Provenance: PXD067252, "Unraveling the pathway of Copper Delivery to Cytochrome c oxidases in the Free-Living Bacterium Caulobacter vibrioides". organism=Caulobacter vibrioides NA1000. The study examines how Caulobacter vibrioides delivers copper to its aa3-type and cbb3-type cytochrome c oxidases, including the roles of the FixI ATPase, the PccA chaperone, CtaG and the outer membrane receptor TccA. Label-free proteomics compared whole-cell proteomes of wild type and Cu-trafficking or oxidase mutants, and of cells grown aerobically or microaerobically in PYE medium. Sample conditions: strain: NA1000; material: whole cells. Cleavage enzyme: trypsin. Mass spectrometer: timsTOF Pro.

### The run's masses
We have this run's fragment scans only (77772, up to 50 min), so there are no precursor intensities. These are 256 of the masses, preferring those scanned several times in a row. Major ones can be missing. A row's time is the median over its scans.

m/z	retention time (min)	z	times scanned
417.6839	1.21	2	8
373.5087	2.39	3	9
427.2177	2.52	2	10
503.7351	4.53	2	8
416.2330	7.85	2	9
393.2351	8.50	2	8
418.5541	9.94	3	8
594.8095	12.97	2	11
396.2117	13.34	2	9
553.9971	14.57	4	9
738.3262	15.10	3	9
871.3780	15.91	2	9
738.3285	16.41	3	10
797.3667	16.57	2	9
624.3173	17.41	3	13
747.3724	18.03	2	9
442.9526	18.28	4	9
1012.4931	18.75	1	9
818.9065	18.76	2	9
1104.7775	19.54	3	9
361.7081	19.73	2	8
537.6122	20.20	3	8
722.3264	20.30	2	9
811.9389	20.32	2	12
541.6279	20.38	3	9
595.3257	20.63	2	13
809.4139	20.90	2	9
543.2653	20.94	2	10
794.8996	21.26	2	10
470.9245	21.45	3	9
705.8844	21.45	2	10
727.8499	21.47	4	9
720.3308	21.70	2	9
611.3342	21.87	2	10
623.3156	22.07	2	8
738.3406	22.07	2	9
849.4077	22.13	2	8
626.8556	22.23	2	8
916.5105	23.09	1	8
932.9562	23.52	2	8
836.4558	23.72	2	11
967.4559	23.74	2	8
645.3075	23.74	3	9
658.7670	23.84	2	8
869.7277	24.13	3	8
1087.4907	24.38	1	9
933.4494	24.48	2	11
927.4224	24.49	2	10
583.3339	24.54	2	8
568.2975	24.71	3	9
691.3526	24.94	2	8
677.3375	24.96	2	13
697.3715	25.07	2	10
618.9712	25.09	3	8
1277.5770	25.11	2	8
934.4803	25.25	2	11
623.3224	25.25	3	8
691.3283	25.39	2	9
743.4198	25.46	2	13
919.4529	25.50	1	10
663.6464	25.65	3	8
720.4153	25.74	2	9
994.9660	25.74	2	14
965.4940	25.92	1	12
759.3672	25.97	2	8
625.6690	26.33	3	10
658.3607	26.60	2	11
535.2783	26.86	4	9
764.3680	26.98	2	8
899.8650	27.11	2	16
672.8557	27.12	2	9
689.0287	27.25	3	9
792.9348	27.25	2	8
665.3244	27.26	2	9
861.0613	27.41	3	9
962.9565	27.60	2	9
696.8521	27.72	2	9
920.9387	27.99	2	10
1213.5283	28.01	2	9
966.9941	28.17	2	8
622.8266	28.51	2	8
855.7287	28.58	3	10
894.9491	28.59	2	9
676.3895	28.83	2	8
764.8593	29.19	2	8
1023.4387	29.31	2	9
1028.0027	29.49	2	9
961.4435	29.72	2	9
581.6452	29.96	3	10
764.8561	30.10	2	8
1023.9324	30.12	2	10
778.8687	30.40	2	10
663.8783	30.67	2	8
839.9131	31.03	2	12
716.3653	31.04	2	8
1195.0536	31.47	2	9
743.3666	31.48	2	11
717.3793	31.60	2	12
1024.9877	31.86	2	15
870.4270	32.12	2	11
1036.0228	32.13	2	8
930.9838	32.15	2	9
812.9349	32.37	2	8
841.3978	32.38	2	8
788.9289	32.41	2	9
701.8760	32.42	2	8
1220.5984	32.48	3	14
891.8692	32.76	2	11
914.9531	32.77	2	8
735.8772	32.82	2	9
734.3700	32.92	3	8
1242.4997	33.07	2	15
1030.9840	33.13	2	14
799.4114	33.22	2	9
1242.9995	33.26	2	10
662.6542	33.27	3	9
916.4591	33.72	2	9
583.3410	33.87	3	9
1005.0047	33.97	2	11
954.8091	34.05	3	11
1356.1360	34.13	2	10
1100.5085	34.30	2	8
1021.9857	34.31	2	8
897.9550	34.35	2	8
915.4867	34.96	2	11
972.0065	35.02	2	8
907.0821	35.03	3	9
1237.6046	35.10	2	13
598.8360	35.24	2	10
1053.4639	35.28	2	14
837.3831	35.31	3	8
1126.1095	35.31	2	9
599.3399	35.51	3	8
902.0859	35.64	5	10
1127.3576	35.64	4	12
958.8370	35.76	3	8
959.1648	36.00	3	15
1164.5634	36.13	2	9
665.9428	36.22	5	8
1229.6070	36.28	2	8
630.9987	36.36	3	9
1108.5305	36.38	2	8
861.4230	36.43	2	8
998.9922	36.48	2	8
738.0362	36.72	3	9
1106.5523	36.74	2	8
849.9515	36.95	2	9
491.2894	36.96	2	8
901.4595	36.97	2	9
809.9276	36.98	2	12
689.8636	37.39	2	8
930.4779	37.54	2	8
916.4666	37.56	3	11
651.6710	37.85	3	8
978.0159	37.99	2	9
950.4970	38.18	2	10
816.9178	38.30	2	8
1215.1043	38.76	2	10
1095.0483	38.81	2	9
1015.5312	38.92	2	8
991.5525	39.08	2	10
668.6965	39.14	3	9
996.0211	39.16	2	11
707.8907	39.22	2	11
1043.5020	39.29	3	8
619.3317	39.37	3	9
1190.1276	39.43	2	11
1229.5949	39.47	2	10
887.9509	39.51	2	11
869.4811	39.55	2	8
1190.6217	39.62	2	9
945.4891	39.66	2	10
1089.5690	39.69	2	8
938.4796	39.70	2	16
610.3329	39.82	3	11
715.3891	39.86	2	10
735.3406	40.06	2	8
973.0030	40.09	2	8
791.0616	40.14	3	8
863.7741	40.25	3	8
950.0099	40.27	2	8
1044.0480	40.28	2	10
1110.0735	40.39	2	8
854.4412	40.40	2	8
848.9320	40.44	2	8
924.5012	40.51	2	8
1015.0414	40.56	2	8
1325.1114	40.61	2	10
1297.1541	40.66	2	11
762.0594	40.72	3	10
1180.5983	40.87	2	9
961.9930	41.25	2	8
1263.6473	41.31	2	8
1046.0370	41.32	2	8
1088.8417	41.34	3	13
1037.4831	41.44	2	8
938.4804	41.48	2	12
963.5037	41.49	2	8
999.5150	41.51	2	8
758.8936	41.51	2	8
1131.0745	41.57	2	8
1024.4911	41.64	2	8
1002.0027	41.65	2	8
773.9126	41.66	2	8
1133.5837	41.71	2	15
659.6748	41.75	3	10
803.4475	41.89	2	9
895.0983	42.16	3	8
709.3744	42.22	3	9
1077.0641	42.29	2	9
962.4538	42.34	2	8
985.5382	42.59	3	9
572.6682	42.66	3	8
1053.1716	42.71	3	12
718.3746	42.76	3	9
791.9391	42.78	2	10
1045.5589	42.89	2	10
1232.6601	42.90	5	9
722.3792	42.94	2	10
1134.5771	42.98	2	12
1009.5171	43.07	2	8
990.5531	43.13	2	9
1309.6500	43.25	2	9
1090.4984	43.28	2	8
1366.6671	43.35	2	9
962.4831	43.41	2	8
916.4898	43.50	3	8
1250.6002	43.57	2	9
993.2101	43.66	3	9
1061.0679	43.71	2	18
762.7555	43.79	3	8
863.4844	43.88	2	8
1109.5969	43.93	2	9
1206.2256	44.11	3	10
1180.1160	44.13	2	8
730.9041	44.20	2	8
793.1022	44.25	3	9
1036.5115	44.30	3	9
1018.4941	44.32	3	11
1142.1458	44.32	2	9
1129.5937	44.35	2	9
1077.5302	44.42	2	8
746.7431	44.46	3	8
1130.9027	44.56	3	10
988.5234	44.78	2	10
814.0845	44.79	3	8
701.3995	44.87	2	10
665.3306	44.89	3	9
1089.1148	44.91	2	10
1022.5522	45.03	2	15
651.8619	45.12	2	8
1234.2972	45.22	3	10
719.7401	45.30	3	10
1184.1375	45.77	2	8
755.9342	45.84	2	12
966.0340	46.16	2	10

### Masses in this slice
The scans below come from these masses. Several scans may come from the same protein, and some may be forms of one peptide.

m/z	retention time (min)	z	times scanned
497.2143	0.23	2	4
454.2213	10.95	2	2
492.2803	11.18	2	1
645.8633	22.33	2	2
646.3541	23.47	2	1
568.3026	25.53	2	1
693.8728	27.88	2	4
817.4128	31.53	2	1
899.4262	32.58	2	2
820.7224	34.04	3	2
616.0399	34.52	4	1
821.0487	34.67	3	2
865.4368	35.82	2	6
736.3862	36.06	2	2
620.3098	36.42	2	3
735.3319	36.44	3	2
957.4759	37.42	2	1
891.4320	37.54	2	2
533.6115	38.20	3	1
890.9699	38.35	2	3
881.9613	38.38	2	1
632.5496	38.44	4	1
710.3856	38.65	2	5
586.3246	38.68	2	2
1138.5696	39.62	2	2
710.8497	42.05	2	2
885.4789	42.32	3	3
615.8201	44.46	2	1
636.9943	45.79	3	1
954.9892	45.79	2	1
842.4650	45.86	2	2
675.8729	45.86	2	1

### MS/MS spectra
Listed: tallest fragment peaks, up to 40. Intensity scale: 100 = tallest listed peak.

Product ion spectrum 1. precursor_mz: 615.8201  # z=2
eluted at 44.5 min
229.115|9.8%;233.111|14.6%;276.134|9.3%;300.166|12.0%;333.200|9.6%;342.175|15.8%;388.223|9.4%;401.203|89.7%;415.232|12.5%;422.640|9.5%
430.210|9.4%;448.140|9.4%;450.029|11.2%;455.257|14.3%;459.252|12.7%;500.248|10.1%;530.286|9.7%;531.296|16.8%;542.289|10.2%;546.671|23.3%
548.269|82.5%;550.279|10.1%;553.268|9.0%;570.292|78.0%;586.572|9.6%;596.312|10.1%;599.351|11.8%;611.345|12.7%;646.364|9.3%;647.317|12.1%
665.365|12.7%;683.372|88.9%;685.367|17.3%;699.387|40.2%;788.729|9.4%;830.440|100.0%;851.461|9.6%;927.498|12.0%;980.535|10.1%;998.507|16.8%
Proposed sequence: DIAAQAIFPAVD
Confidence in the match: high
From: ATP synthase subunit beta (atpD, Q9A2V9)
Fragment assignments: b8+ at 830.440, y4+ at 401.203, b7+ at 683.372, y5+ at 548.269, b6+ at 570.292, int(AAQA) at 342.175, y2+ at 233.111, b7-H2O+ at 665.365, int(FPAV) at 415.232, b9+ at 927.498, a6+ at 542.289, b10-H2O+ at 980.535, b2+ at 229.115, b6-NH3+ at 553.268

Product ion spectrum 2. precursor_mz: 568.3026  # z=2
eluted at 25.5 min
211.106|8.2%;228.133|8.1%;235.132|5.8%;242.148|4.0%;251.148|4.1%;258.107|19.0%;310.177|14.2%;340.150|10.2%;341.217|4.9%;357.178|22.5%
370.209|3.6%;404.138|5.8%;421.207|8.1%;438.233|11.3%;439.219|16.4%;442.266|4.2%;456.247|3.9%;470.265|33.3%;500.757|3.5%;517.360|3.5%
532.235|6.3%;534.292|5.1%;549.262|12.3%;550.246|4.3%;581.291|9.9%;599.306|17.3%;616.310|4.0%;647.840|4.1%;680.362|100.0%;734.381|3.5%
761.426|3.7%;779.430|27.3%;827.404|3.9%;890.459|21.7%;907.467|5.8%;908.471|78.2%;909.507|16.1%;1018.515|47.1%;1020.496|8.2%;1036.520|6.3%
Proposed sequence: VQEVLQQ(deam)YK
Confidence in the match: medium
Alternative assignments: VQEVLQ(deam)QYK (very low)
Too few site-determining ions to place the modification firmly.
From: ATP synthase subunit beta (atpD, Q9A2V9)
Fragment assignments for the first candidate: y5+ at 680.362, y7+ at 908.471, y8-H2O+ at 1018.515, int(QEVL) at 470.265, y6+ at 779.430, b3+ at 357.178, y7-H2O+ at 890.459, int(QE) at 258.107, y3+ at 439.219, y2+ at 310.177, b4-H2O+ at 438.233, b3-NH3+ at 340.150, b2-NH3+ at 211.106, b2+ at 228.133, y3-H2O+ at 421.207, int(VLQ) at 341.217, y4-NH3+ at 550.246, int(LQ) at 242.148, b4+ at 456.247

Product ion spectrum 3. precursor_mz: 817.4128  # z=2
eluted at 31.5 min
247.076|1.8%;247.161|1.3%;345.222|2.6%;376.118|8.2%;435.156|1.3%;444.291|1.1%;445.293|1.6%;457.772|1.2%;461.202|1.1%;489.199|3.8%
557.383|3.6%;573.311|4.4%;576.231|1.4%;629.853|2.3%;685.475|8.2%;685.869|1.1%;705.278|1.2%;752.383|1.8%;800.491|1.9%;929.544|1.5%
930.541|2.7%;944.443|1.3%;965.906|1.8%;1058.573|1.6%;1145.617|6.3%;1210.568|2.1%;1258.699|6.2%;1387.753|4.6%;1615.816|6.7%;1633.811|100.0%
Proposed sequence: MDELSEEDKLVVAR
Confidence in the match: high
From: ATP synthase subunit beta (atpD, Q9A2V9)
Fragment assignments: precursor+ at 1633.811, b3+ at 376.118, y6+ at 685.475, y10+ at 1145.617, y11+ at 1258.699, y12+ at 1387.753, y10++ at 573.311, b4+ at 489.199, y5+ at 557.383, y3+ at 345.222, y11++ at 629.853, y7+ at 800.491, b2+ at 247.076, y9+ at 1058.573, y8+ at 929.544, b5+ at 576.231, b6+ at 705.278, y4+ at 444.291, y12-NH3++ at 685.869

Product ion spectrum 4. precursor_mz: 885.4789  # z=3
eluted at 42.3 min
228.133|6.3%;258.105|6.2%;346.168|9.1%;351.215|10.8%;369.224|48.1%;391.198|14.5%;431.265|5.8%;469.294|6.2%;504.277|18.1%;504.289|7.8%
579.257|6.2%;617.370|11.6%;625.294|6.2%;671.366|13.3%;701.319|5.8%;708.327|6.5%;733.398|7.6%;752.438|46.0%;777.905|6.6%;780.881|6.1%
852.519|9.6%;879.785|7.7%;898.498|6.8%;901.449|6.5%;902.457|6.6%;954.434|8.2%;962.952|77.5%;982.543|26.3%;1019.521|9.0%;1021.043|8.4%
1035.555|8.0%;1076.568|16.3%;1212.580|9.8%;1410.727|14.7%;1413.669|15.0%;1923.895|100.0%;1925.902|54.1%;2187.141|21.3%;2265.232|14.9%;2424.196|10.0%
Proposed sequence: GAVYLIDKPGAQQSMLMVGNLVPPR
Confidence in the match: fairly high
From: M16 family peptidase (CCNA_02661, A0A0H3CB39)
Fragment assignments: y3+ at 369.224, y7+ at 752.438, y9+ at 982.543, b21+ at 2187.141, b5+ at 504.277, b14-H2O+ at 1410.727, b4+ at 391.198, b13++ at 671.366, b6+ at 617.370, y3-H2O+ at 351.215, y19++ at 1019.521, precursor-NH3+++ at 879.785, b17++ at 902.457, b3+ at 228.133

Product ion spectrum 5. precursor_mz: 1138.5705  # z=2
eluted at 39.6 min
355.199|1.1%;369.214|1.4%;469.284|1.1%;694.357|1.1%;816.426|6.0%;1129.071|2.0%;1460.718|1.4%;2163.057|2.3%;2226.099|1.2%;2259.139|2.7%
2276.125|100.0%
Proposed sequence: IPSAVGYQPTLATEMGN(deam)LQER
Confidence in the match: very low
Alternative assignments: IPSAVGYQPTLATEMGNLQ(deam)ER (very low); IPSAVGYQPTLATEMGNLQER isolated at M+1 (very low)
From: ATP synthase subunit beta (atpD, Q9A2V9), if the peptide is right
Fragment assignments for the first candidate: precursor+ at 2276.125, b8+ at 816.426, y20+ at 2163.057, y13+ at 1460.718, b4+ at 369.214

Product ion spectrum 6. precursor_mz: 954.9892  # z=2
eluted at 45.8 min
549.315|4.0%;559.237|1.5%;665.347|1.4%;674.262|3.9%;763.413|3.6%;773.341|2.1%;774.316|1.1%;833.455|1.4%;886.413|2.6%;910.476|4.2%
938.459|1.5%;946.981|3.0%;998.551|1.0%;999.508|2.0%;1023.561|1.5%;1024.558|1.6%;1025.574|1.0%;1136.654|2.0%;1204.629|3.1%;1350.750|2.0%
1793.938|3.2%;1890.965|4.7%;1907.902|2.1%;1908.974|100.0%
Proposed sequence: DEEGKDVLLFVDNIFR
Confidence in the match: high
From: ATP synthase subunit beta (atpD, Q9A2V9)
Fragment assignments: precursor+ at 1908.974, y7+ at 910.476, y4+ at 549.315, b6+ at 674.262, y6+ at 763.413, y15+ at 1793.938, b8+ at 886.413, b7+ at 773.341, y11+ at 1350.750, y9+ at 1136.654, b9+ at 999.508, y8+ isotope at 1024.558, y8+ at 1023.561, b5+ at 559.237

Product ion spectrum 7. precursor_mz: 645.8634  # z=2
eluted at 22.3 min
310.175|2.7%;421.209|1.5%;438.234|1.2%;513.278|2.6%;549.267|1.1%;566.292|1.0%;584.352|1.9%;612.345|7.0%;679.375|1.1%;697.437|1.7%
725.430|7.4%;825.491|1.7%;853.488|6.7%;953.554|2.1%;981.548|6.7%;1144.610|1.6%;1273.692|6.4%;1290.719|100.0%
Proposed sequence: RVQEVLQQYK
Confidence in the match: high
From: ATP synthase subunit beta (atpD, Q9A2V9)
Fragment assignments: precursor+ at 1290.719, b6+ at 725.430, b5+ at 612.345, b8+ at 981.548, b7+ at 853.488, y2+ at 310.175, b4+ at 513.278, a8+ at 953.554, a5+ at 584.352, a7+ at 825.491, a6+ at 697.437, b9+ at 1144.610, y3-NH3+ at 421.209, y3+ at 438.234, y4-NH3+ at 549.267, y5+ at 679.375, y4+ at 566.292

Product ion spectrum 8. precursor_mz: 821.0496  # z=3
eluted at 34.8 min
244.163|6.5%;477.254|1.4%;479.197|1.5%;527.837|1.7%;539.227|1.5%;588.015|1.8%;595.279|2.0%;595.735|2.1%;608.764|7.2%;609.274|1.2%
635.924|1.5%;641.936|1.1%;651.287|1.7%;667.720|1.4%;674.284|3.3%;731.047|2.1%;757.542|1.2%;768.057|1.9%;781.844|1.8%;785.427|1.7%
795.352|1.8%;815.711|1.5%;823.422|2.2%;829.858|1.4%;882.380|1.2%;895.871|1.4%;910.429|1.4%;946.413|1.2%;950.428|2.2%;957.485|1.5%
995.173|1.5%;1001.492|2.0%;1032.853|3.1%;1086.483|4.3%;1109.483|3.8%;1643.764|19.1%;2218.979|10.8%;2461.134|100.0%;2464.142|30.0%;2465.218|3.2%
Proposed sequence: TREGN(deam)DLYHEMIESNVNVDPK
Confidence in the match: medium
From: ATP synthase subunit beta (atpD, Q9A2V9), if the peptide is right
Fragment assignments: precursor+ at 2461.134, b10++ at 608.764, y2+ at 244.163, b19++ at 1109.483, b6+ at 674.284, b8+ at 950.428, y9+ at 1001.492, b13++ at 795.352, y7+ at 785.427, b14-H2O++ at 829.858, b15++ at 895.871

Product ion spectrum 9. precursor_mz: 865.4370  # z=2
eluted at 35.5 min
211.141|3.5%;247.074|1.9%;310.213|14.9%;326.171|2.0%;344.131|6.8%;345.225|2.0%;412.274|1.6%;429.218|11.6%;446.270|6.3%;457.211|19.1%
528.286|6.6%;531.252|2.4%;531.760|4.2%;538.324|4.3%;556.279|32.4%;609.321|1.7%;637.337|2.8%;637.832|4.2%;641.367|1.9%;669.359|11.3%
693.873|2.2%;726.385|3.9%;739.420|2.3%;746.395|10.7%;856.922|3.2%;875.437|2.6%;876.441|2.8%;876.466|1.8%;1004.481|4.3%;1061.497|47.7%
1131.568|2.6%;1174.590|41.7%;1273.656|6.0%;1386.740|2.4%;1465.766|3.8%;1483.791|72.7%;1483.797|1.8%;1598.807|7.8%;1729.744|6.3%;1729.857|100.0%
Proposed sequence: MDPLVIGEEHYTVAR
Confidence in the match: high
From: ATP synthase subunit beta (atpD, Q9A2V9)
Fragment assignments: precursor+ at 1729.857, y13+ at 1483.791, y9+ at 1061.497, y10+ at 1174.590, b5+ at 556.279, b4+ at 457.211, int(PLV) at 310.213, y7-H2O++ at 429.218, b6+ at 669.359, y6+ at 746.395, y14+ at 1598.807, b3+ at 344.131, a5+ at 528.286, y4+ at 446.270, y11+ at 1273.656, y8+ at 1004.481, b7+ at 726.385, y13-H2O+ at 1465.766, precursor-NH3++ at 856.922, y11++ at 637.337, y7+ isotope at 876.441, y7+ at 875.437, y12+ at 1386.740, y9++ at 531.252, y12++ at 693.873, y3+ at 345.225, int(DPL) at 326.171, b2+ at 247.074, a6+ at 641.367

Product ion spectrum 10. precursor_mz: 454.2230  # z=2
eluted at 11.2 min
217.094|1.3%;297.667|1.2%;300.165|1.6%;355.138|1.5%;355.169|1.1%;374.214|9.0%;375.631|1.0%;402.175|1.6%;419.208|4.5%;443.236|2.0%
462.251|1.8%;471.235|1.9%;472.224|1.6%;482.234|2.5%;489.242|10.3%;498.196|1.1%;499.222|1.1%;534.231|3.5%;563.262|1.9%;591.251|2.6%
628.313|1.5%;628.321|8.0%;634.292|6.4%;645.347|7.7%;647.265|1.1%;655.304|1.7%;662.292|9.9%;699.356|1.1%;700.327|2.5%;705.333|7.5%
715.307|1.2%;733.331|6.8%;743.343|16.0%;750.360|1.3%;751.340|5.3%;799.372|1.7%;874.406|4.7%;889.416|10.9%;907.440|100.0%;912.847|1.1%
Proposed sequence: FDRDGAAR
Confidence in the match: high
From: Ubiquinone biosynthesis O-methyltransferase (ubiG, B8H209)
Fragment assignments: precursor+ at 907.440, y7-NH3+ at 743.343, y5+ at 489.242, b6+ at 662.292, y4+ at 374.214, y6+ at 645.347, a7+ at 705.333, b7+ at 733.331, a6+ at 634.292, b3+ at 419.208, b4+ at 534.231, b5+ at 591.251, y5-H2O+ at 471.235, a5+ at 563.262, b3-NH3+ at 402.175, y5-NH3+ at 472.224, y3-NH3+ at 300.165, y6-NH3+ at 628.313, b7-H2O+ at 715.307

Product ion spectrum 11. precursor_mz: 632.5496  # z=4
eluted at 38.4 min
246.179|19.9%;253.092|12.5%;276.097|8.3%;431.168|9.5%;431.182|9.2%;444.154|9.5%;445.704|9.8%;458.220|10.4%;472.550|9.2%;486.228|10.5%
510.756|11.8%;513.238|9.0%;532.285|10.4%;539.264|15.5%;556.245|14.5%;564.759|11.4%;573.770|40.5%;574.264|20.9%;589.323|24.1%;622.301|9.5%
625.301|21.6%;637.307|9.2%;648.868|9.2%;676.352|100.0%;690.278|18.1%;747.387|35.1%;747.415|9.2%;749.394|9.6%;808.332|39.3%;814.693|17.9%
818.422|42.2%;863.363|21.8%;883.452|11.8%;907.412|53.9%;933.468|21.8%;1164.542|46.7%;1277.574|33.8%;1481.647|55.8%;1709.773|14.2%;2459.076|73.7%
Proposed sequence: DHPYGHTVIGSMADLDAASLDDVK
Confidence in the match: high
From: M16 family peptidase (CCNA_02661, A0A0H3CB39)
Fragment assignments: y6+ at 676.352, b14+ at 1481.647, b8+ at 907.412, b11+ at 1164.542, y8+ at 818.422, b11-H2O++ at 573.770, b7+ at 808.332, y7+ at 747.387, b12-H2O+ at 1277.574, y5+ at 589.323, y9+ at 933.468, y2+ at 246.179, b10++ at 539.264, b16+ at 1709.773, b2+ at 253.092, b9++ at 510.756, y4-H2O+ at 458.220

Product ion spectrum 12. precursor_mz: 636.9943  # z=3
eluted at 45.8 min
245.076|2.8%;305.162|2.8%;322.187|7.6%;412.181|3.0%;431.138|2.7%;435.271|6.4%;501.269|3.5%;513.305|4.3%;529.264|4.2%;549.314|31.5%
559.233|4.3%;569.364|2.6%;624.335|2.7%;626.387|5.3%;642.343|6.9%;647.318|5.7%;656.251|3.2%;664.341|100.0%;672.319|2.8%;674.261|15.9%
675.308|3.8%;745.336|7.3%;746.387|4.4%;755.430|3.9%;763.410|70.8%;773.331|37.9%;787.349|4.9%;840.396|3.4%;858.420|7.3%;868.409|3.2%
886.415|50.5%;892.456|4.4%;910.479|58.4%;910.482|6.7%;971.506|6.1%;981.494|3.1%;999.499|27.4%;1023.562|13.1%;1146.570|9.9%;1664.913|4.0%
Same neutral mass as scan 6, in a different charge state and at about the same time. Shared peaks include that scan's b6+, b7+, b8+, b9+, y4+, y6+, y7+ and y8+.
Proposed sequence: DEEGKDVLLFVDNIFR
Confidence in the match: high
From: ATP synthase subunit beta (atpD, Q9A2V9)
Fragment assignments: y5+ at 664.341, y6+ at 763.410, y7+ at 910.479, b8+ at 886.415, b7+ at 773.331, y4+ at 549.314, b9+ at 999.499, b6+ at 674.261, y8+ at 1023.562, b10+ at 1146.570, y2+ at 322.187, a7+ at 745.336, a8+ at 858.420, y3+ at 435.271, a9+ at 971.506, y5-NH3+ at 647.318, y6-NH3+ at 746.387, b5+ at 559.233, y14+ at 1664.913, b8-H2O+ at 868.409, b6-H2O+ at 656.251, b9-H2O+ at 981.494, b2+ at 245.076, y2-NH3+ at 305.162, b12-NH3++ at 672.319, b4+ at 431.138

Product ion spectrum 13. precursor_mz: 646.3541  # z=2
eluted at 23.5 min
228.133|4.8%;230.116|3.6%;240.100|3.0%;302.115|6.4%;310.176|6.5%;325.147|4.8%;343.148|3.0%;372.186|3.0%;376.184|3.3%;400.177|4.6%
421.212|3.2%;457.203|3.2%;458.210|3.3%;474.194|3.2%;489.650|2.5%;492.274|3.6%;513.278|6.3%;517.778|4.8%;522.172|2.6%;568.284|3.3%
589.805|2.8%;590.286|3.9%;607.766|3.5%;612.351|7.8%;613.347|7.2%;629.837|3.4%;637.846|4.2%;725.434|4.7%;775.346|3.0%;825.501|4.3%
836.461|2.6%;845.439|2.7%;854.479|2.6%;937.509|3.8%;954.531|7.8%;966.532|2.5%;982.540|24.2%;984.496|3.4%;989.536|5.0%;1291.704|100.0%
Compared with scan 7, this peptide measures about 0.98 Da heavier. Shared peaks include that scan's b4+, b5+, b6+ and y2+. Shifted by that mass: that scan's b7+ to 854.479, b8+ to 982.540.
Proposed sequence: RVQEVLQ(deam)QYK
Confidence in the match: fairly high
From: ATP synthase subunit beta (atpD, Q9A2V9)
Fragment assignments: precursor+ at 1291.704, b8+ at 982.540, b5+ at 612.351, y2+ at 310.176, b4+ at 513.278, b6+ at 725.434, precursor-NH3++ at 637.846, y3-NH3+ at 421.212, b7+ at 854.479, b7-H2O+ at 836.461

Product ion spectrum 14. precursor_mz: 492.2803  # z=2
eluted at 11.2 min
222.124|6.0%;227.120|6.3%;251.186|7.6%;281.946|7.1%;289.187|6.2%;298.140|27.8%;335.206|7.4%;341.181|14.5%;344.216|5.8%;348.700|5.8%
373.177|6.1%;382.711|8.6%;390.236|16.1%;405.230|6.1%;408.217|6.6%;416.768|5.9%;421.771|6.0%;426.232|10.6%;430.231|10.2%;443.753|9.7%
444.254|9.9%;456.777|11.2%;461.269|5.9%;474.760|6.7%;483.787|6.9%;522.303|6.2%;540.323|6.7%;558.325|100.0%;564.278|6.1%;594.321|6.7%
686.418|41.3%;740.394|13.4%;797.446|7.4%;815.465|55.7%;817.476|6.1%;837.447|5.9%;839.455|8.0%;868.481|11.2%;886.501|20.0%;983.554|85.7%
Proposed sequence: PAEKPATAAK
Confidence in the match: high
From: ATP synthase subunit beta (atpD, Q9A2V9)
Fragment assignments: y6+ at 558.325, precursor+ at 983.554, y8+ at 815.465, y7+ at 686.418, b3+ at 298.140, y9+ at 886.501, y4+ at 390.236, int(PATA) at 341.181, y9-H2O+ at 868.481, b4+ at 426.232, y9++ isotope at 444.254, y9++ at 443.753, y8-H2O+ at 797.446, b6+ at 594.321, y3+ at 289.187, y5+ at 461.269, b9+ at 837.447

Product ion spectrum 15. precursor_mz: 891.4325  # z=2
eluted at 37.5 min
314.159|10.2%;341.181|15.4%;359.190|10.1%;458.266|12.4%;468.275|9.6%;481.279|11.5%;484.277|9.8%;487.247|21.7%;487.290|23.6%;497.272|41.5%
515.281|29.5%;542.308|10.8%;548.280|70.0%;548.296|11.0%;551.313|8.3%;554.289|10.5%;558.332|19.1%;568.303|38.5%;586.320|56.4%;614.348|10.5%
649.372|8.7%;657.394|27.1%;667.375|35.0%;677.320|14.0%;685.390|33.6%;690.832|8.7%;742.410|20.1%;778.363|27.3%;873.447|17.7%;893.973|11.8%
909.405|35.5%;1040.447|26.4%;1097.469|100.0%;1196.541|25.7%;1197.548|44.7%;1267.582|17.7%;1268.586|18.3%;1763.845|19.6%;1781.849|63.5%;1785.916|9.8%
Proposed sequence: AGVSSLAVGMMTEGTTNR
Confidence in the match: high
From: M16 family peptidase (CCNA_02661, A0A0H3CB39)
Fragment assignments: y10+ at 1097.469, y5+ at 548.280, precursor+ at 1781.849, b7+ at 586.320, b6-H2O+ at 497.272, b7-H2O+ at 568.303, y8+ at 909.405, b8-H2O+ at 667.375, b8+ at 685.390, b6+ at 515.281, y7+ at 778.363, a8+ at 657.394, y9+ at 1040.447, y11+ at 1196.541, a6+ at 487.290, b9+ at 742.410, y12+ isotope at 1268.586, b10+ at 873.447, y12+ at 1267.582, y6+ at 677.320, int(SSLA) at 359.190, y13++ at 690.832

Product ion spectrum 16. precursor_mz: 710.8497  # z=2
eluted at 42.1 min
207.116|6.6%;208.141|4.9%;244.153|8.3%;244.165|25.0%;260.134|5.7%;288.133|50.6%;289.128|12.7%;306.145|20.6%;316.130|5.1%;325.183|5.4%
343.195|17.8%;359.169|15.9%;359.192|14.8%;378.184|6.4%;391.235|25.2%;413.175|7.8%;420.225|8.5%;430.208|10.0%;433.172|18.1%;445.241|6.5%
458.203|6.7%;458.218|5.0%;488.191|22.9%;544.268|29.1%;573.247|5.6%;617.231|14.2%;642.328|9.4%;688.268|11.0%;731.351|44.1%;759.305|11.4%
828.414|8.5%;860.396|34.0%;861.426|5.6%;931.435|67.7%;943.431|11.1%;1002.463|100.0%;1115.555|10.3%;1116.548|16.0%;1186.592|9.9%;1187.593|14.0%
Proposed sequence: FSAIAAEWWDPK
Confidence in the match: high
From: Ubiquinone biosynthesis O-methyltransferase (ubiG, B8H209)
Fragment assignments: y8+ at 1002.463, y7+ at 931.435, b3-H2O+ at 288.133, y5+ at 731.351, y6+ at 860.396, y2+ at 244.165, int(WWD) at 488.191, b3+ at 306.145, y3+ at 359.192, y10+ isotope at 1187.593, y9+ at 1115.555, y10+ at 1186.592, int(AAEW) at 458.203, a2+ at 207.116, int(AEWW) at 573.247, int(EW) at 316.130

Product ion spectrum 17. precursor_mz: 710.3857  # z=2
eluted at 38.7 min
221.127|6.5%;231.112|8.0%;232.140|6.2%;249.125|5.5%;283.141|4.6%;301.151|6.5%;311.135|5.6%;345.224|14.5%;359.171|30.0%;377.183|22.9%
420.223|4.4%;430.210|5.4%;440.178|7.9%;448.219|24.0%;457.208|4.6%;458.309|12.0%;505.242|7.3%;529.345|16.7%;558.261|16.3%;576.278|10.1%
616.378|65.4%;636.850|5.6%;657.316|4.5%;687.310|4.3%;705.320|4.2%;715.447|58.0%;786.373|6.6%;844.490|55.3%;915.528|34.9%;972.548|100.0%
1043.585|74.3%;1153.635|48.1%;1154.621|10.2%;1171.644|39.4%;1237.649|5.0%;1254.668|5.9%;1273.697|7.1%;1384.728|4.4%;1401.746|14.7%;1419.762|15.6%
Proposed sequence: FTQAGAEVSALLGR
Confidence in the match: high
From: ATP synthase subunit beta (atpD, Q9A2V9)
Fragment assignments: y10+ at 972.548, y11+ at 1043.585, y6+ at 616.378, y7+ at 715.447, y8+ at 844.490, y12-H2O+ at 1153.635, y12+ at 1171.644, y9+ at 915.528, b3-H2O+ at 359.171, b4+ at 448.219, b3+ at 377.183, y5+ at 529.345, precursor+ at 1419.762, y3+ at 345.224, y4+ at 458.309, y12-NH3+ at 1154.621, b6+ at 576.278, b2-H2O+ at 231.112, b5+ at 505.242, b8-H2O+ at 786.373, a2+ at 221.127, int(TQA) at 301.151, y2+ at 232.140, y13++ at 636.850, b2+ at 249.125, b4-H2O+ at 430.210, int(TQA-H2O) at 283.141, a4+ at 420.223, b7-H2O+ at 687.310, b7+ at 705.320

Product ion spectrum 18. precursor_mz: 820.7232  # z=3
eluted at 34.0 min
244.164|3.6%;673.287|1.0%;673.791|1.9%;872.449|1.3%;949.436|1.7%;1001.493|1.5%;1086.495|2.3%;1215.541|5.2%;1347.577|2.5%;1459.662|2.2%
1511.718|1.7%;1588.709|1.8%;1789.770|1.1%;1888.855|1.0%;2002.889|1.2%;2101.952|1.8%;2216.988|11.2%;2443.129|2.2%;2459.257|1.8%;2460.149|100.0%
Proposed sequence: TREGNDLYHEMIESNVNVDPK
Confidence in the match: high
From: ATP synthase subunit beta (atpD, Q9A2V9)
Fragment assignments: precursor+ at 2460.149, b19+ at 2216.988, b10+ at 1215.541, y2+ at 244.164, b9+ at 1086.495, b12+ at 1459.662, b11++ at 673.791, b13+ at 1588.709, b18+ at 2101.952, b8+ at 949.436, y13+ at 1511.718, y9+ at 1001.493, y8+ at 872.449, b17+ at 2002.889, b15+ at 1789.770, b16+ at 1888.855, b6+ at 673.287

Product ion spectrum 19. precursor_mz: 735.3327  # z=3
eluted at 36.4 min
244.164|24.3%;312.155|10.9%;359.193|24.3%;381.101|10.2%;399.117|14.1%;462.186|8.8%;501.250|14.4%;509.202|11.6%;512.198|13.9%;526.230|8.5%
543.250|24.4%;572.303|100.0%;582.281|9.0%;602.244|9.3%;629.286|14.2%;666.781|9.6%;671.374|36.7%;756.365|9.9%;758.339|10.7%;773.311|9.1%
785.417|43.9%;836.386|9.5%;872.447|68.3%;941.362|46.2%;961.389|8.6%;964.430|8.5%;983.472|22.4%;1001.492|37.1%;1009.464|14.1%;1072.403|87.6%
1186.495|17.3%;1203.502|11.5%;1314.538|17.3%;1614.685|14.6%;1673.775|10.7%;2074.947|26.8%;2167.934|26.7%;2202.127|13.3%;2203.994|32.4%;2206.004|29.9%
Against scan 18, the neutral mass is about 256.17 Da lighter. Shared peaks include scan 18's y2+, y8+ and y9+. Shifted by that mass: that scan's b12+ to 1203.502 (b10+ here).
Proposed sequence: EGN(deam)DLYHEMIESNVNVDPK
Confidence in the match: high
From: ATP synthase subunit beta (atpD, Q9A2V9)
Fragment assignments: y5+ at 572.303, b9-H2O+ at 1072.403, y8+ at 872.447, b8-H2O+ at 941.362, y7+ at 785.417, y9+ at 1001.492, y6+ at 671.374, precursor+ at 2203.994, y18+ at 2074.947, y2+ at 244.164, y3+ at 359.193, y9-H2O+ at 983.472, b11-H2O+ at 1314.538, b14-H2O+ at 1614.685, y9++ at 501.250, b4-H2O+ at 399.117, y17++ at 1009.464, b5-H2O+ at 512.198, b10+ at 1203.502, int(VDP) at 312.155, y13++ at 756.365, b11++ at 666.781

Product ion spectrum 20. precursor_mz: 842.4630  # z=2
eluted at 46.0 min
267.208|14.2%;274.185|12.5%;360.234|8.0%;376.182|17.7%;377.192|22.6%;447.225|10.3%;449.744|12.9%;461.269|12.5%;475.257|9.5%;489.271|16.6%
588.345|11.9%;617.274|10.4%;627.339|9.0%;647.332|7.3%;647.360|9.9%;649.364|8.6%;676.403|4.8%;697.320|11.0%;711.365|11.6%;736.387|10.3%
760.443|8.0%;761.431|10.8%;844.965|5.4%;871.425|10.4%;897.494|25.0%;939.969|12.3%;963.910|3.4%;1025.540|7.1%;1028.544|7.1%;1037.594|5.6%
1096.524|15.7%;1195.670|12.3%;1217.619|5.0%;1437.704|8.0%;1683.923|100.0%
Proposed sequence: LVFEVAQHLGQSTVR
Confidence in the match: high
From: ATP synthase subunit beta (atpD, Q9A2V9)
Fragment assignments: precursor+ at 1683.923, y8+ at 897.494, b4+ at 489.271, y2+ at 274.185, y11+ at 1195.670, b5+ at 588.345, int(FEVA) at 447.225, y13++ at 736.387, y6+ at 647.360, int(VFEV) at 475.257, b3+ at 360.234, y7+ at 760.443, y9+ at 1025.540, b9+ at 1037.594

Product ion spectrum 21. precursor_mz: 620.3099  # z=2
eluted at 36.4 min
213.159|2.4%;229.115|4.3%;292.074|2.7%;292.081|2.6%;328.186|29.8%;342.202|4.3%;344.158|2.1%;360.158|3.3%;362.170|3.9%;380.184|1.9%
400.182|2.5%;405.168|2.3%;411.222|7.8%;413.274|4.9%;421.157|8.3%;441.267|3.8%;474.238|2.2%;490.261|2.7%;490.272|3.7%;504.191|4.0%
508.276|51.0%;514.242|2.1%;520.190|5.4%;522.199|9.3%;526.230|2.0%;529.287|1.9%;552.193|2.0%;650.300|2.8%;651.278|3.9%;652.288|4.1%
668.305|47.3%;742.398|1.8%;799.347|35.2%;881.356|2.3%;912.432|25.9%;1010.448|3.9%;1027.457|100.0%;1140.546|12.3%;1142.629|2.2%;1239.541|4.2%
Proposed sequence: VIDLMC(cam)PYTK
Confidence in the match: high
From: ATP synthase subunit beta (atpD, Q9A2V9)
Fragment assignments: y8+ at 1027.457, y4+ at 508.276, y5+ at 668.305, y6+ at 799.347, b3+ at 328.186, y7+ at 912.432, y9+ at 1140.546, int(C(cam)PYT) at 522.199, int(C(cam)PY) at 421.157, y3+ at 411.222, int(DLMC(cam)) at 520.190, a4+ at 413.274, int(IDL) at 342.202, y8-NH3+ at 1010.448, y5-NH3+ at 651.278, int(PYT) at 362.170, b4+ at 441.267, int(DLM) at 360.158, y5-H2O+ at 650.300, y4-H2O+ at 490.261, y6++ at 400.182, b2+ at 213.159, int(PYT-H2O) at 344.158, y8++ at 514.242, int(MC(cam)PY) at 552.193

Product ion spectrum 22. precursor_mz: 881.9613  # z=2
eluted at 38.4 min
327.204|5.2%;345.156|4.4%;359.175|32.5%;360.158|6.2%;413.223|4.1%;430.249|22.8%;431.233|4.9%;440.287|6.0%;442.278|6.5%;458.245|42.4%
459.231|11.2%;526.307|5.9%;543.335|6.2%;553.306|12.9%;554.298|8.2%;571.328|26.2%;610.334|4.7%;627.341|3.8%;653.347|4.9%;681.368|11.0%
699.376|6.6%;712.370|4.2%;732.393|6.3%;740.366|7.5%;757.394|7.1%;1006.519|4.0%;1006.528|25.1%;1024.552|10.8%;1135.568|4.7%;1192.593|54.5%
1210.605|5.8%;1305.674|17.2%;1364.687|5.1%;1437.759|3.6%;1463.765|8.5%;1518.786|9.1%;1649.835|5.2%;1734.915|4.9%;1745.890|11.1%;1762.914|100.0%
Proposed sequence: IMNVIGEPID(-h2o)EQGPIR
Confidence in the match: medium
Alternative assignments: IMNVIGEPIDE(-h2o)QGPIR (very low)
Too few site-determining ions to place the modification firmly.
From: ATP synthase subunit beta (atpD, Q9A2V9)
Fragment assignments for the first candidate: precursor+ at 1762.914, y11+ at 1192.593, b4+ at 458.245, b3+ at 359.175, b5+ at 571.328, y9+ at 1006.528, a4+ at 430.249, y12+ at 1305.674, b5-H2O+ at 553.306, y6-H2O+ at 681.368, y14+ at 1518.786, b5-NH3+ at 554.298, b7-NH3+ at 740.366, b7+ at 757.394, y6+ at 699.376, y4+ at 442.278, a5+ at 543.335, int(NVI) at 327.204, y15+ at 1649.835, y12++ at 653.347, y10+ at 1135.568, b6-H2O+ at 610.334

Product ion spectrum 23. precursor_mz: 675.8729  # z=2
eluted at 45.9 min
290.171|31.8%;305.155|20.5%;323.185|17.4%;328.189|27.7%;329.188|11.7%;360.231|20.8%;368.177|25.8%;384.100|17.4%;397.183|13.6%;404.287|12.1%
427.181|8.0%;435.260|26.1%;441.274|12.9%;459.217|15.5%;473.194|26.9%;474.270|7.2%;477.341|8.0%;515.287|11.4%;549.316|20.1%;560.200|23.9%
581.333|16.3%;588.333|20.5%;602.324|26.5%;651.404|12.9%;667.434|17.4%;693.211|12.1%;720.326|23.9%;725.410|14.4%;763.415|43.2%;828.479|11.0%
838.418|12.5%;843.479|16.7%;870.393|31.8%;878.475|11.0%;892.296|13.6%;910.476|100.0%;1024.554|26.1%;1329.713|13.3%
Relative to scan 12, the neutral mass is about 558.23 Da lighter. Recurring here: scan 12's y4+, y6+ and y7+. Shifted by that mass: that scan's b8+ to 328.189 (b3+ here), b9+ to 441.274 (b4+ here), b10+ to 588.333 (b5+ here).
Proposed sequence: DVLLFVDNIFR
Confidence in the match: fairly high
From: ATP synthase subunit beta (atpD, Q9A2V9)
Fragment assignments: y7+ at 910.476, y6+ at 763.415, b3+ at 328.189, int(LFV) at 360.231, b5+ at 588.333, y4+ at 549.316, b4+ at 441.274

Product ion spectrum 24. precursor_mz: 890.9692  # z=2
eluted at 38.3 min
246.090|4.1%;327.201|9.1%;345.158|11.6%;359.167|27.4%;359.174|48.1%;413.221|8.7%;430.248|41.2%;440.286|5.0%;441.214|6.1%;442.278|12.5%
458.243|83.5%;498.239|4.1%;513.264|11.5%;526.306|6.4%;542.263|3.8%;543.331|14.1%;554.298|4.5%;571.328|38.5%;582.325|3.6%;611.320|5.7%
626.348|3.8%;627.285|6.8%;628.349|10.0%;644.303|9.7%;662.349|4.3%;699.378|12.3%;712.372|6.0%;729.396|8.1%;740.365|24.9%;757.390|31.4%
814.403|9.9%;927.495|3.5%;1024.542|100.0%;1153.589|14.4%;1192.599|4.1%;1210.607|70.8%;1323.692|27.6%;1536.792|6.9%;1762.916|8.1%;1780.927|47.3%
Proposed sequence: IMNVIGEPIDEQGPIR
Confidence in the match: high
From: ATP synthase subunit beta (atpD, Q9A2V9)
Fragment assignments: y9+ at 1024.542, b4+ at 458.243, y11+ at 1210.607, b3+ at 359.174, precursor+ at 1780.927, a4+ at 430.248, b5+ at 571.328, b7+ at 757.390, y12+ at 1323.692, b7-NH3+ at 740.365, y10+ at 1153.589, a5+ at 543.331, y4+ at 442.278, y6+ at 699.378, int(MNV) at 345.158, b6+ at 628.349, y7+ at 814.403, int(NVI) at 327.201, a7+ at 729.396, y14+ at 1536.792, b4-NH3+ at 441.214, b6-NH3+ at 611.320, b5-NH3+ at 554.298, y12++ at 662.349, y11-H2O+ at 1192.599, int(MN) at 246.090, y8+ at 927.495

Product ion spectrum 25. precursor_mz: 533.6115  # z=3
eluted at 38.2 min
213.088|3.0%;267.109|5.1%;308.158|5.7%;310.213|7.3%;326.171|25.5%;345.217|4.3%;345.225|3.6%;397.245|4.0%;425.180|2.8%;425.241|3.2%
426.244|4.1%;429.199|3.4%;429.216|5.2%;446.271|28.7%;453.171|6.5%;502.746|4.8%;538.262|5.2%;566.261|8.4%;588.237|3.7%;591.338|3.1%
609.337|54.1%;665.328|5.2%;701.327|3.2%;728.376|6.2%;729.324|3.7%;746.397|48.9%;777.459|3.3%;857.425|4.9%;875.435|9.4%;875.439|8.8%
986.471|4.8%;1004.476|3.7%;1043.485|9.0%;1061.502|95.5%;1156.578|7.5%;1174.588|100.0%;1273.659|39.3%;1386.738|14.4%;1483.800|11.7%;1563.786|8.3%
Against scan 9, this peptide measures about 131.05 Da lighter. The peaks in common include that scan's y6+, y7+, y8+, y9+, y10+, y11+, y12+ and y13+. Moved by the same mass: scan 9's b3+ to 213.088 (b2+ here), b4+ to 326.171 (b3+ here), b5+ to 425.241 (b4+ here).
Proposed sequence: DPLVIGEEHYTVAR
Confidence in the match: high
From: ATP synthase subunit beta (atpD, Q9A2V9)
Fragment assignments: y10+ at 1174.588, y9+ at 1061.502, y5+ at 609.337, y6+ at 746.397, y11+ at 1273.659, y4+ at 446.271, b3+ at 326.171, y12+ at 1386.738, y13+ at 1483.800, y7+ at 875.435, y9-H2O+ at 1043.485, y10-H2O+ at 1156.578, int(PLV) at 310.213, int(GEEH) at 453.171, b3-H2O+ at 308.158, y7-H2O++ at 429.216, int(EH) at 267.109, y7-H2O+ at 857.425, y8-H2O+ at 986.471, y8++ at 502.746, a4+ at 397.245, y8+ at 1004.476, y3+ at 345.225, int(IGEE) at 429.199, b4+ at 425.241, b2+ at 213.088

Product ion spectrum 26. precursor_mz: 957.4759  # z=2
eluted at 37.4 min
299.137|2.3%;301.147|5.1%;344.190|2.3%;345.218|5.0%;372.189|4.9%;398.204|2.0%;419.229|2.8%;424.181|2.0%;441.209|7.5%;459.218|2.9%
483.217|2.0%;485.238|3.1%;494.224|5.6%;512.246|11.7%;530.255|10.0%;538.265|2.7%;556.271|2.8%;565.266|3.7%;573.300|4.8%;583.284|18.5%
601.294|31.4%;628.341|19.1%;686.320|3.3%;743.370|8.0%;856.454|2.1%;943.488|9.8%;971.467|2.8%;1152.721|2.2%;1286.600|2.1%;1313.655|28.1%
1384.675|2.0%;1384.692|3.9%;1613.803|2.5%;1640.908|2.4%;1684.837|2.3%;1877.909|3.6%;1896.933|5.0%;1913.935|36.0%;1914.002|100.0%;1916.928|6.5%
Proposed sequence: TQAASAAPSWSIDPADVAR
Confidence in the match: high
From: Ubiquinone biosynthesis O-methyltransferase (ubiG, B8H209)
Fragment assignments: precursor+ at 1913.935, b7+ at 601.294, y12+ at 1313.655, y6+ at 628.341, b7-H2O+ at 583.284, b6-H2O+ at 512.246, b6+ at 530.255, y9+ at 943.488, y7+ at 743.370, b5-H2O+ at 441.209, b3+ at 301.147, b4+ at 372.189, a7+ at 573.300, y13+ at 1384.692, int(PSWSID) at 686.320, b5+ at 459.218, y10-H2O++ at 556.271, b10+ at 971.467, y16+ at 1613.803, y17+ at 1684.837, b13+ at 1286.600, y8+ at 856.454

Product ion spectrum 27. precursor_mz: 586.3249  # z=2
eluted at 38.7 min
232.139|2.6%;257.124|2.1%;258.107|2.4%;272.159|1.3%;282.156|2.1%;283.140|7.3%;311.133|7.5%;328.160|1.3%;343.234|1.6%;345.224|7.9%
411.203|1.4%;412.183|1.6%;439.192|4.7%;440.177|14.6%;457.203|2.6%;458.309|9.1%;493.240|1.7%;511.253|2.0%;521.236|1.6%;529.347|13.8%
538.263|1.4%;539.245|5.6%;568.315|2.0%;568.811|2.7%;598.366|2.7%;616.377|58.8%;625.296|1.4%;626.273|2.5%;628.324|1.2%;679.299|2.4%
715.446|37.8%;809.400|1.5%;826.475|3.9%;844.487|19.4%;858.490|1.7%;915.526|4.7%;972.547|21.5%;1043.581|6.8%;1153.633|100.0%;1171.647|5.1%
Against scan 17, the neutral mass is about 248.12 Da lighter. Recurring here: scan 17's y4+, y5+, y6+, y7+, y8+, y9+, y10+ and y11+. Moved by the same mass: that scan's b5+ to 257.124 (b3+ here), b6+ to 328.160 (b4+ here), b7+ to 457.203 (b5+ here).
Proposed sequence: QAGAEVSALLGR
Confidence in the match: high
From: ATP synthase subunit beta (atpD, Q9A2V9)
Fragment assignments: y6+ at 616.377, y7+ at 715.446, y10+ at 972.547, y8+ at 844.487, b5-NH3+ at 440.177, y5+ at 529.347, y4+ at 458.309, y3+ at 345.224, b4-NH3+ at 311.133, y11+ at 1043.581, b6-NH3+ at 539.245, precursor+ at 1171.647, y9+ at 915.526, b5-H2O+ at 439.192, y8-H2O+ at 826.475, y6-H2O+ at 598.366, b5+ at 457.203, y2+ at 232.139, b7-NH3+ at 626.273, int(GAE) at 258.107, b3+ at 257.124, b7-H2O+ at 625.296, b6-H2O+ at 538.263, b4+ at 328.160, int(SAL) at 272.159

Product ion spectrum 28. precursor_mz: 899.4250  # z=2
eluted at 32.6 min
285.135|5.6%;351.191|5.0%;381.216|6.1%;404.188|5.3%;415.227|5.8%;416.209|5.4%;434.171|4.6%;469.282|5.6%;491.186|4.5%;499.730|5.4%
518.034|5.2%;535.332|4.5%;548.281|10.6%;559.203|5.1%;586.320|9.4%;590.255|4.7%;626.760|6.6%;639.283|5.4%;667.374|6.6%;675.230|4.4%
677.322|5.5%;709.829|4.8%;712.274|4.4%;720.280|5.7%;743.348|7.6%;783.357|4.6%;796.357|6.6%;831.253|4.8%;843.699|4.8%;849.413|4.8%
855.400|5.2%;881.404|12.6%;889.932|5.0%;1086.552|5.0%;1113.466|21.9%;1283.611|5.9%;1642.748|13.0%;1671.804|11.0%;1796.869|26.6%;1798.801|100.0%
Proposed sequence: AGVSSLAVGM(ox)MTEGTTNR
Confidence in the match: very low
Alternative assignments: AGVSSLAVGMM(ox)TEGTTNR (very low)
Too few site-determining ions to place the modification firmly.
From: M16 family peptidase (CCNA_02661, A0A0H3CB39), if the peptide is right
Fragment assignments for the first candidate: y10+ at 1113.466, y5+ at 548.281, b7+ at 586.320, b8-H2O+ at 667.374, y6+ at 677.322, y17-NH3++ at 855.400

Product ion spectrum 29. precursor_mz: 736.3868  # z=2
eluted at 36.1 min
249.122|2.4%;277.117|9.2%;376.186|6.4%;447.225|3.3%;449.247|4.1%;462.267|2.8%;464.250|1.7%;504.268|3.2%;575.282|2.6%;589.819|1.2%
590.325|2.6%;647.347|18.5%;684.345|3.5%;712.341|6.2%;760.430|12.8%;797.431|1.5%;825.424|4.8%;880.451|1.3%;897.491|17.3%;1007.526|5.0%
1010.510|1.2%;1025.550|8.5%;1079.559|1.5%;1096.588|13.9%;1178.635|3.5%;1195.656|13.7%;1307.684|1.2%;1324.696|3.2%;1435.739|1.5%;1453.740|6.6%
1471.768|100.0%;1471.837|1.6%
Against scan 20, the neutral mass is about 212.15 Da lighter. Recurring here: that scan's y6+, y7+, y8+, y9+ and y11+. Shifted by that mass: that scan's b4+ to 277.117 (b2+ here), b5+ to 376.186 (b3+ here), b9+ to 825.424 (b7+ here).
Proposed sequence: FEVAQHLGQSTVR
Confidence in the match: high
From: ATP synthase subunit beta (atpD, Q9A2V9)
Fragment assignments: precursor+ at 1471.768, y6+ at 647.347, y8+ at 897.491, y10+ at 1096.588, y11+ at 1195.656, y7+ at 760.430, b2+ at 277.117, y9+ at 1025.550, b3+ at 376.186, b6+ at 712.341, b7+ at 825.424, y8++ at 449.247, a6+ at 684.345, y11-NH3+ at 1178.635, b4+ at 447.225, y9-H2O++ at 504.268, y12+ at 1324.696, y4+ at 462.267, y5+ at 590.325, b5+ at 575.282, a2+ at 249.122, y10-NH3+ at 1079.559, a7+ at 797.431, b9+ at 1010.510, y11-NH3++ at 589.819

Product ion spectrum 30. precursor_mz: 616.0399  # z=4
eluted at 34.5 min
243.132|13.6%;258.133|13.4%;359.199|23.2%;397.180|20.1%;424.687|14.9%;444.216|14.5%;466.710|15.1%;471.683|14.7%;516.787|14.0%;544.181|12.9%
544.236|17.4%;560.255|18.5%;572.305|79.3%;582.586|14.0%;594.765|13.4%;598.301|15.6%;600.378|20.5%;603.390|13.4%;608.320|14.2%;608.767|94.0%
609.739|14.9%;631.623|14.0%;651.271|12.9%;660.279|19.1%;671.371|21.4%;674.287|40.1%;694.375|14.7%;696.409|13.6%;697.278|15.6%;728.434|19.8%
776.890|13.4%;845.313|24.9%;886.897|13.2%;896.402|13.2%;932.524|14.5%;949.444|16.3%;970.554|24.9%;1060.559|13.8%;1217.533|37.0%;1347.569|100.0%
Against scan 19, the neutral mass is about 257.15 Da heavier. Recurring here: scan 19's y3+, y5+ and y6+.
Proposed sequence: TREGN(deam)DLYHEMIESNVNVDPK
Confidence in the match: medium
From: ATP synthase subunit beta (atpD, Q9A2V9), if the peptide is right
Fragment assignments: b11+ at 1347.569, b10++ at 608.767, y5+ at 572.305, b6+ at 674.287, y3+ at 359.199, y6+ at 671.371, b9++ at 544.236, b8-H2O++ at 466.710, b4+ at 444.216, int(IE) at 243.132, b15-H2O++ at 886.897

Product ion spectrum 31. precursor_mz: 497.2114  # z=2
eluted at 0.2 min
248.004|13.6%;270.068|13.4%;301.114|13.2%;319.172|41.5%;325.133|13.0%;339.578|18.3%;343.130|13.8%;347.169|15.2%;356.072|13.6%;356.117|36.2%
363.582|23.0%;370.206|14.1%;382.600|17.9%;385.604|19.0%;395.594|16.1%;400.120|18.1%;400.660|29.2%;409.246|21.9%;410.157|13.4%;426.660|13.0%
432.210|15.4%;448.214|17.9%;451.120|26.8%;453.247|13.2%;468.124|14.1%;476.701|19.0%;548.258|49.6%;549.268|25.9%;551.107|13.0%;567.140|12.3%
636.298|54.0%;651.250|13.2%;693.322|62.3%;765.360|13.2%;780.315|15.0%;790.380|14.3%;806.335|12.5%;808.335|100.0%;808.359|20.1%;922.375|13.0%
Proposed sequence: ANN(deam)GSTEGSR
Confidence in the match: fairly high
From: ATP synthase subunit beta (atpD, Q9A2V9)
Fragment assignments: y8+ at 808.335, y7+ at 693.322, y6+ at 636.298, y3+ at 319.172, y5+ at 549.268, y4+ at 448.214, b3+ at 301.114, y9+ at 922.375

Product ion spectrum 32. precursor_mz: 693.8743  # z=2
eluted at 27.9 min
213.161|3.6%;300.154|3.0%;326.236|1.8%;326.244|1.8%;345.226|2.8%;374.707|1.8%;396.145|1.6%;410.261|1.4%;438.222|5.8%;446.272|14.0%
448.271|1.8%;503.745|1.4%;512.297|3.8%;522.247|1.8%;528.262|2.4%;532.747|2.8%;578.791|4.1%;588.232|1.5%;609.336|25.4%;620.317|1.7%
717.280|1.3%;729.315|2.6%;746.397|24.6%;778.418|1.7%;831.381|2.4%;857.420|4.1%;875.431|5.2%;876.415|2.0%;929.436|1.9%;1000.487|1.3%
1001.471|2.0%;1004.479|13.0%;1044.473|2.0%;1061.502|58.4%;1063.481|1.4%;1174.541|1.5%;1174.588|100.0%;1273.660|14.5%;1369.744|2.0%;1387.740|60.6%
Against scan 25, the neutral mass is about 212.08 Da lighter. Recurring here: that scan's y4+, y5+, y6+, y7+, y8+, y9+, y10+ and y11+. Moved by the same mass: scan 25's b4+ to 213.161 (b2+ here).
Proposed sequence: LVIGEEHYTVAR
Confidence in the match: high
From: ATP synthase subunit beta (atpD, Q9A2V9)
Fragment assignments: y10+ at 1174.588, y9+ at 1061.502, y5+ at 609.336, y6+ at 746.397, y11+ at 1273.660, y4+ at 446.272, y8+ at 1004.479, y7++ at 438.222, y7+ at 875.431, y7-H2O+ at 857.420, y10-H2O++ at 578.791, b2+ at 213.161, int(IGE) at 300.154, y3+ at 345.226, y9-NH3+ at 1044.473, b3+ at 326.244, y9-H2O++ at 522.247, b7+ at 778.418

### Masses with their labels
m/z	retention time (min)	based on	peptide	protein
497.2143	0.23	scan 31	ANN(deam)GSTEGSR	atpD
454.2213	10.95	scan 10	FDRDGAAR	ubiG
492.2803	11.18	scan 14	PAEKPATAAK	atpD
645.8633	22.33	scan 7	RVQEVLQQYK	atpD
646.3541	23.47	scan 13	RVQEVLQ(deam)QYK	atpD
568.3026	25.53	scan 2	VQEVLQQ(deam)YK (site uncertain)	atpD
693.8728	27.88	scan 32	LVIGEEHYTVAR	atpD
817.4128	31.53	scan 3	MDELSEEDKLVVAR	atpD
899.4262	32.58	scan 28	AGVSSLAVGM(ox)MTEGTTNR (only a guess)	M16 family peptidase (A0A0H3CB39), if the peptide is right
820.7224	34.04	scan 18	TREGNDLYHEMIESNVNVDPK	atpD
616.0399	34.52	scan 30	TREGN(deam)DLYHEMIESNVNVDPK (uncertain)	atpD, if the peptide is right
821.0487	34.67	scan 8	TREGN(deam)DLYHEMIESNVNVDPK (uncertain)	atpD, if the peptide is right
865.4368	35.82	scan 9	MDPLVIGEEHYTVAR	atpD
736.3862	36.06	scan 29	FEVAQHLGQSTVR	atpD
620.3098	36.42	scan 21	VIDLMC(cam)PYTK	atpD
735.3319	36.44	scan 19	EGN(deam)DLYHEMIESNVNVDPK	atpD
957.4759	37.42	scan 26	TQAASAAPSWSIDPADVAR	ubiG
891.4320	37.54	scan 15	AGVSSLAVGMMTEGTTNR	M16 family peptidase (A0A0H3CB39)
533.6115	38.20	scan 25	DPLVIGEEHYTVAR	atpD
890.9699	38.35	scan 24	IMNVIGEPIDEQGPIR	atpD
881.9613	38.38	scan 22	IMNVIGEPID(-h2o)EQGPIR (site uncertain)	atpD
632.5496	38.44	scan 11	DHPYGHTVIGSMADLDAASLDDVK	M16 family peptidase (A0A0H3CB39)
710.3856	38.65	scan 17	FTQAGAEVSALLGR	atpD
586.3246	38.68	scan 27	QAGAEVSALLGR	atpD
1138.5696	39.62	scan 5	IPSAVGYQPTLATEMGN(deam)LQER (only a guess)	atpD, if the peptide is right
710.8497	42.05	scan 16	FSAIAAEWWDPK	ubiG
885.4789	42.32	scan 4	GAVYLIDKPGAQQSMLMVGNLVPPR	M16 family peptidase (A0A0H3CB39)
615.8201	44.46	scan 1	DIAAQAIFPAVD	atpD
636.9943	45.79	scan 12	DEEGKDVLLFVDNIFR	atpD
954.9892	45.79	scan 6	DEEGKDVLLFVDNIFR	atpD
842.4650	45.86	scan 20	LVFEVAQHLGQSTVR	atpD
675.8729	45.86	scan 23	DVLLFVDNIFR	atpD

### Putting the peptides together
- Scans 1, 2, 3, 6, 7, 9, 12, 13, 14, 17, 18, 19, 20, 21, 22, 23, 24, 25, 27, 29, 31 and 32: 19 peptides of ATP synthase subunit beta (atpD, Q9A2V9). These scans cover residues 5-14, 101-115, 150-165, 195-204, 246-276, 307-336, 400-411, 420-444 and 455-468 of its 539 residues. Scans 5, 8 and 30 may belong here too.
- Scans 4, 11 and 15: 3 peptides of M16 family peptidase (CCNA_02661, A0A0H3CB39). These scans cover residues 211-234, 543-560 and 726-750 of its 935 residues. Scan 28 may belong here too.
- Scans 10, 16 and 26: 3 peptides of Ubiquinone biosynthesis O-methyltransferase (ubiG, B8H209). These scans cover residues 2-32 and 57-64 of its 252 residues.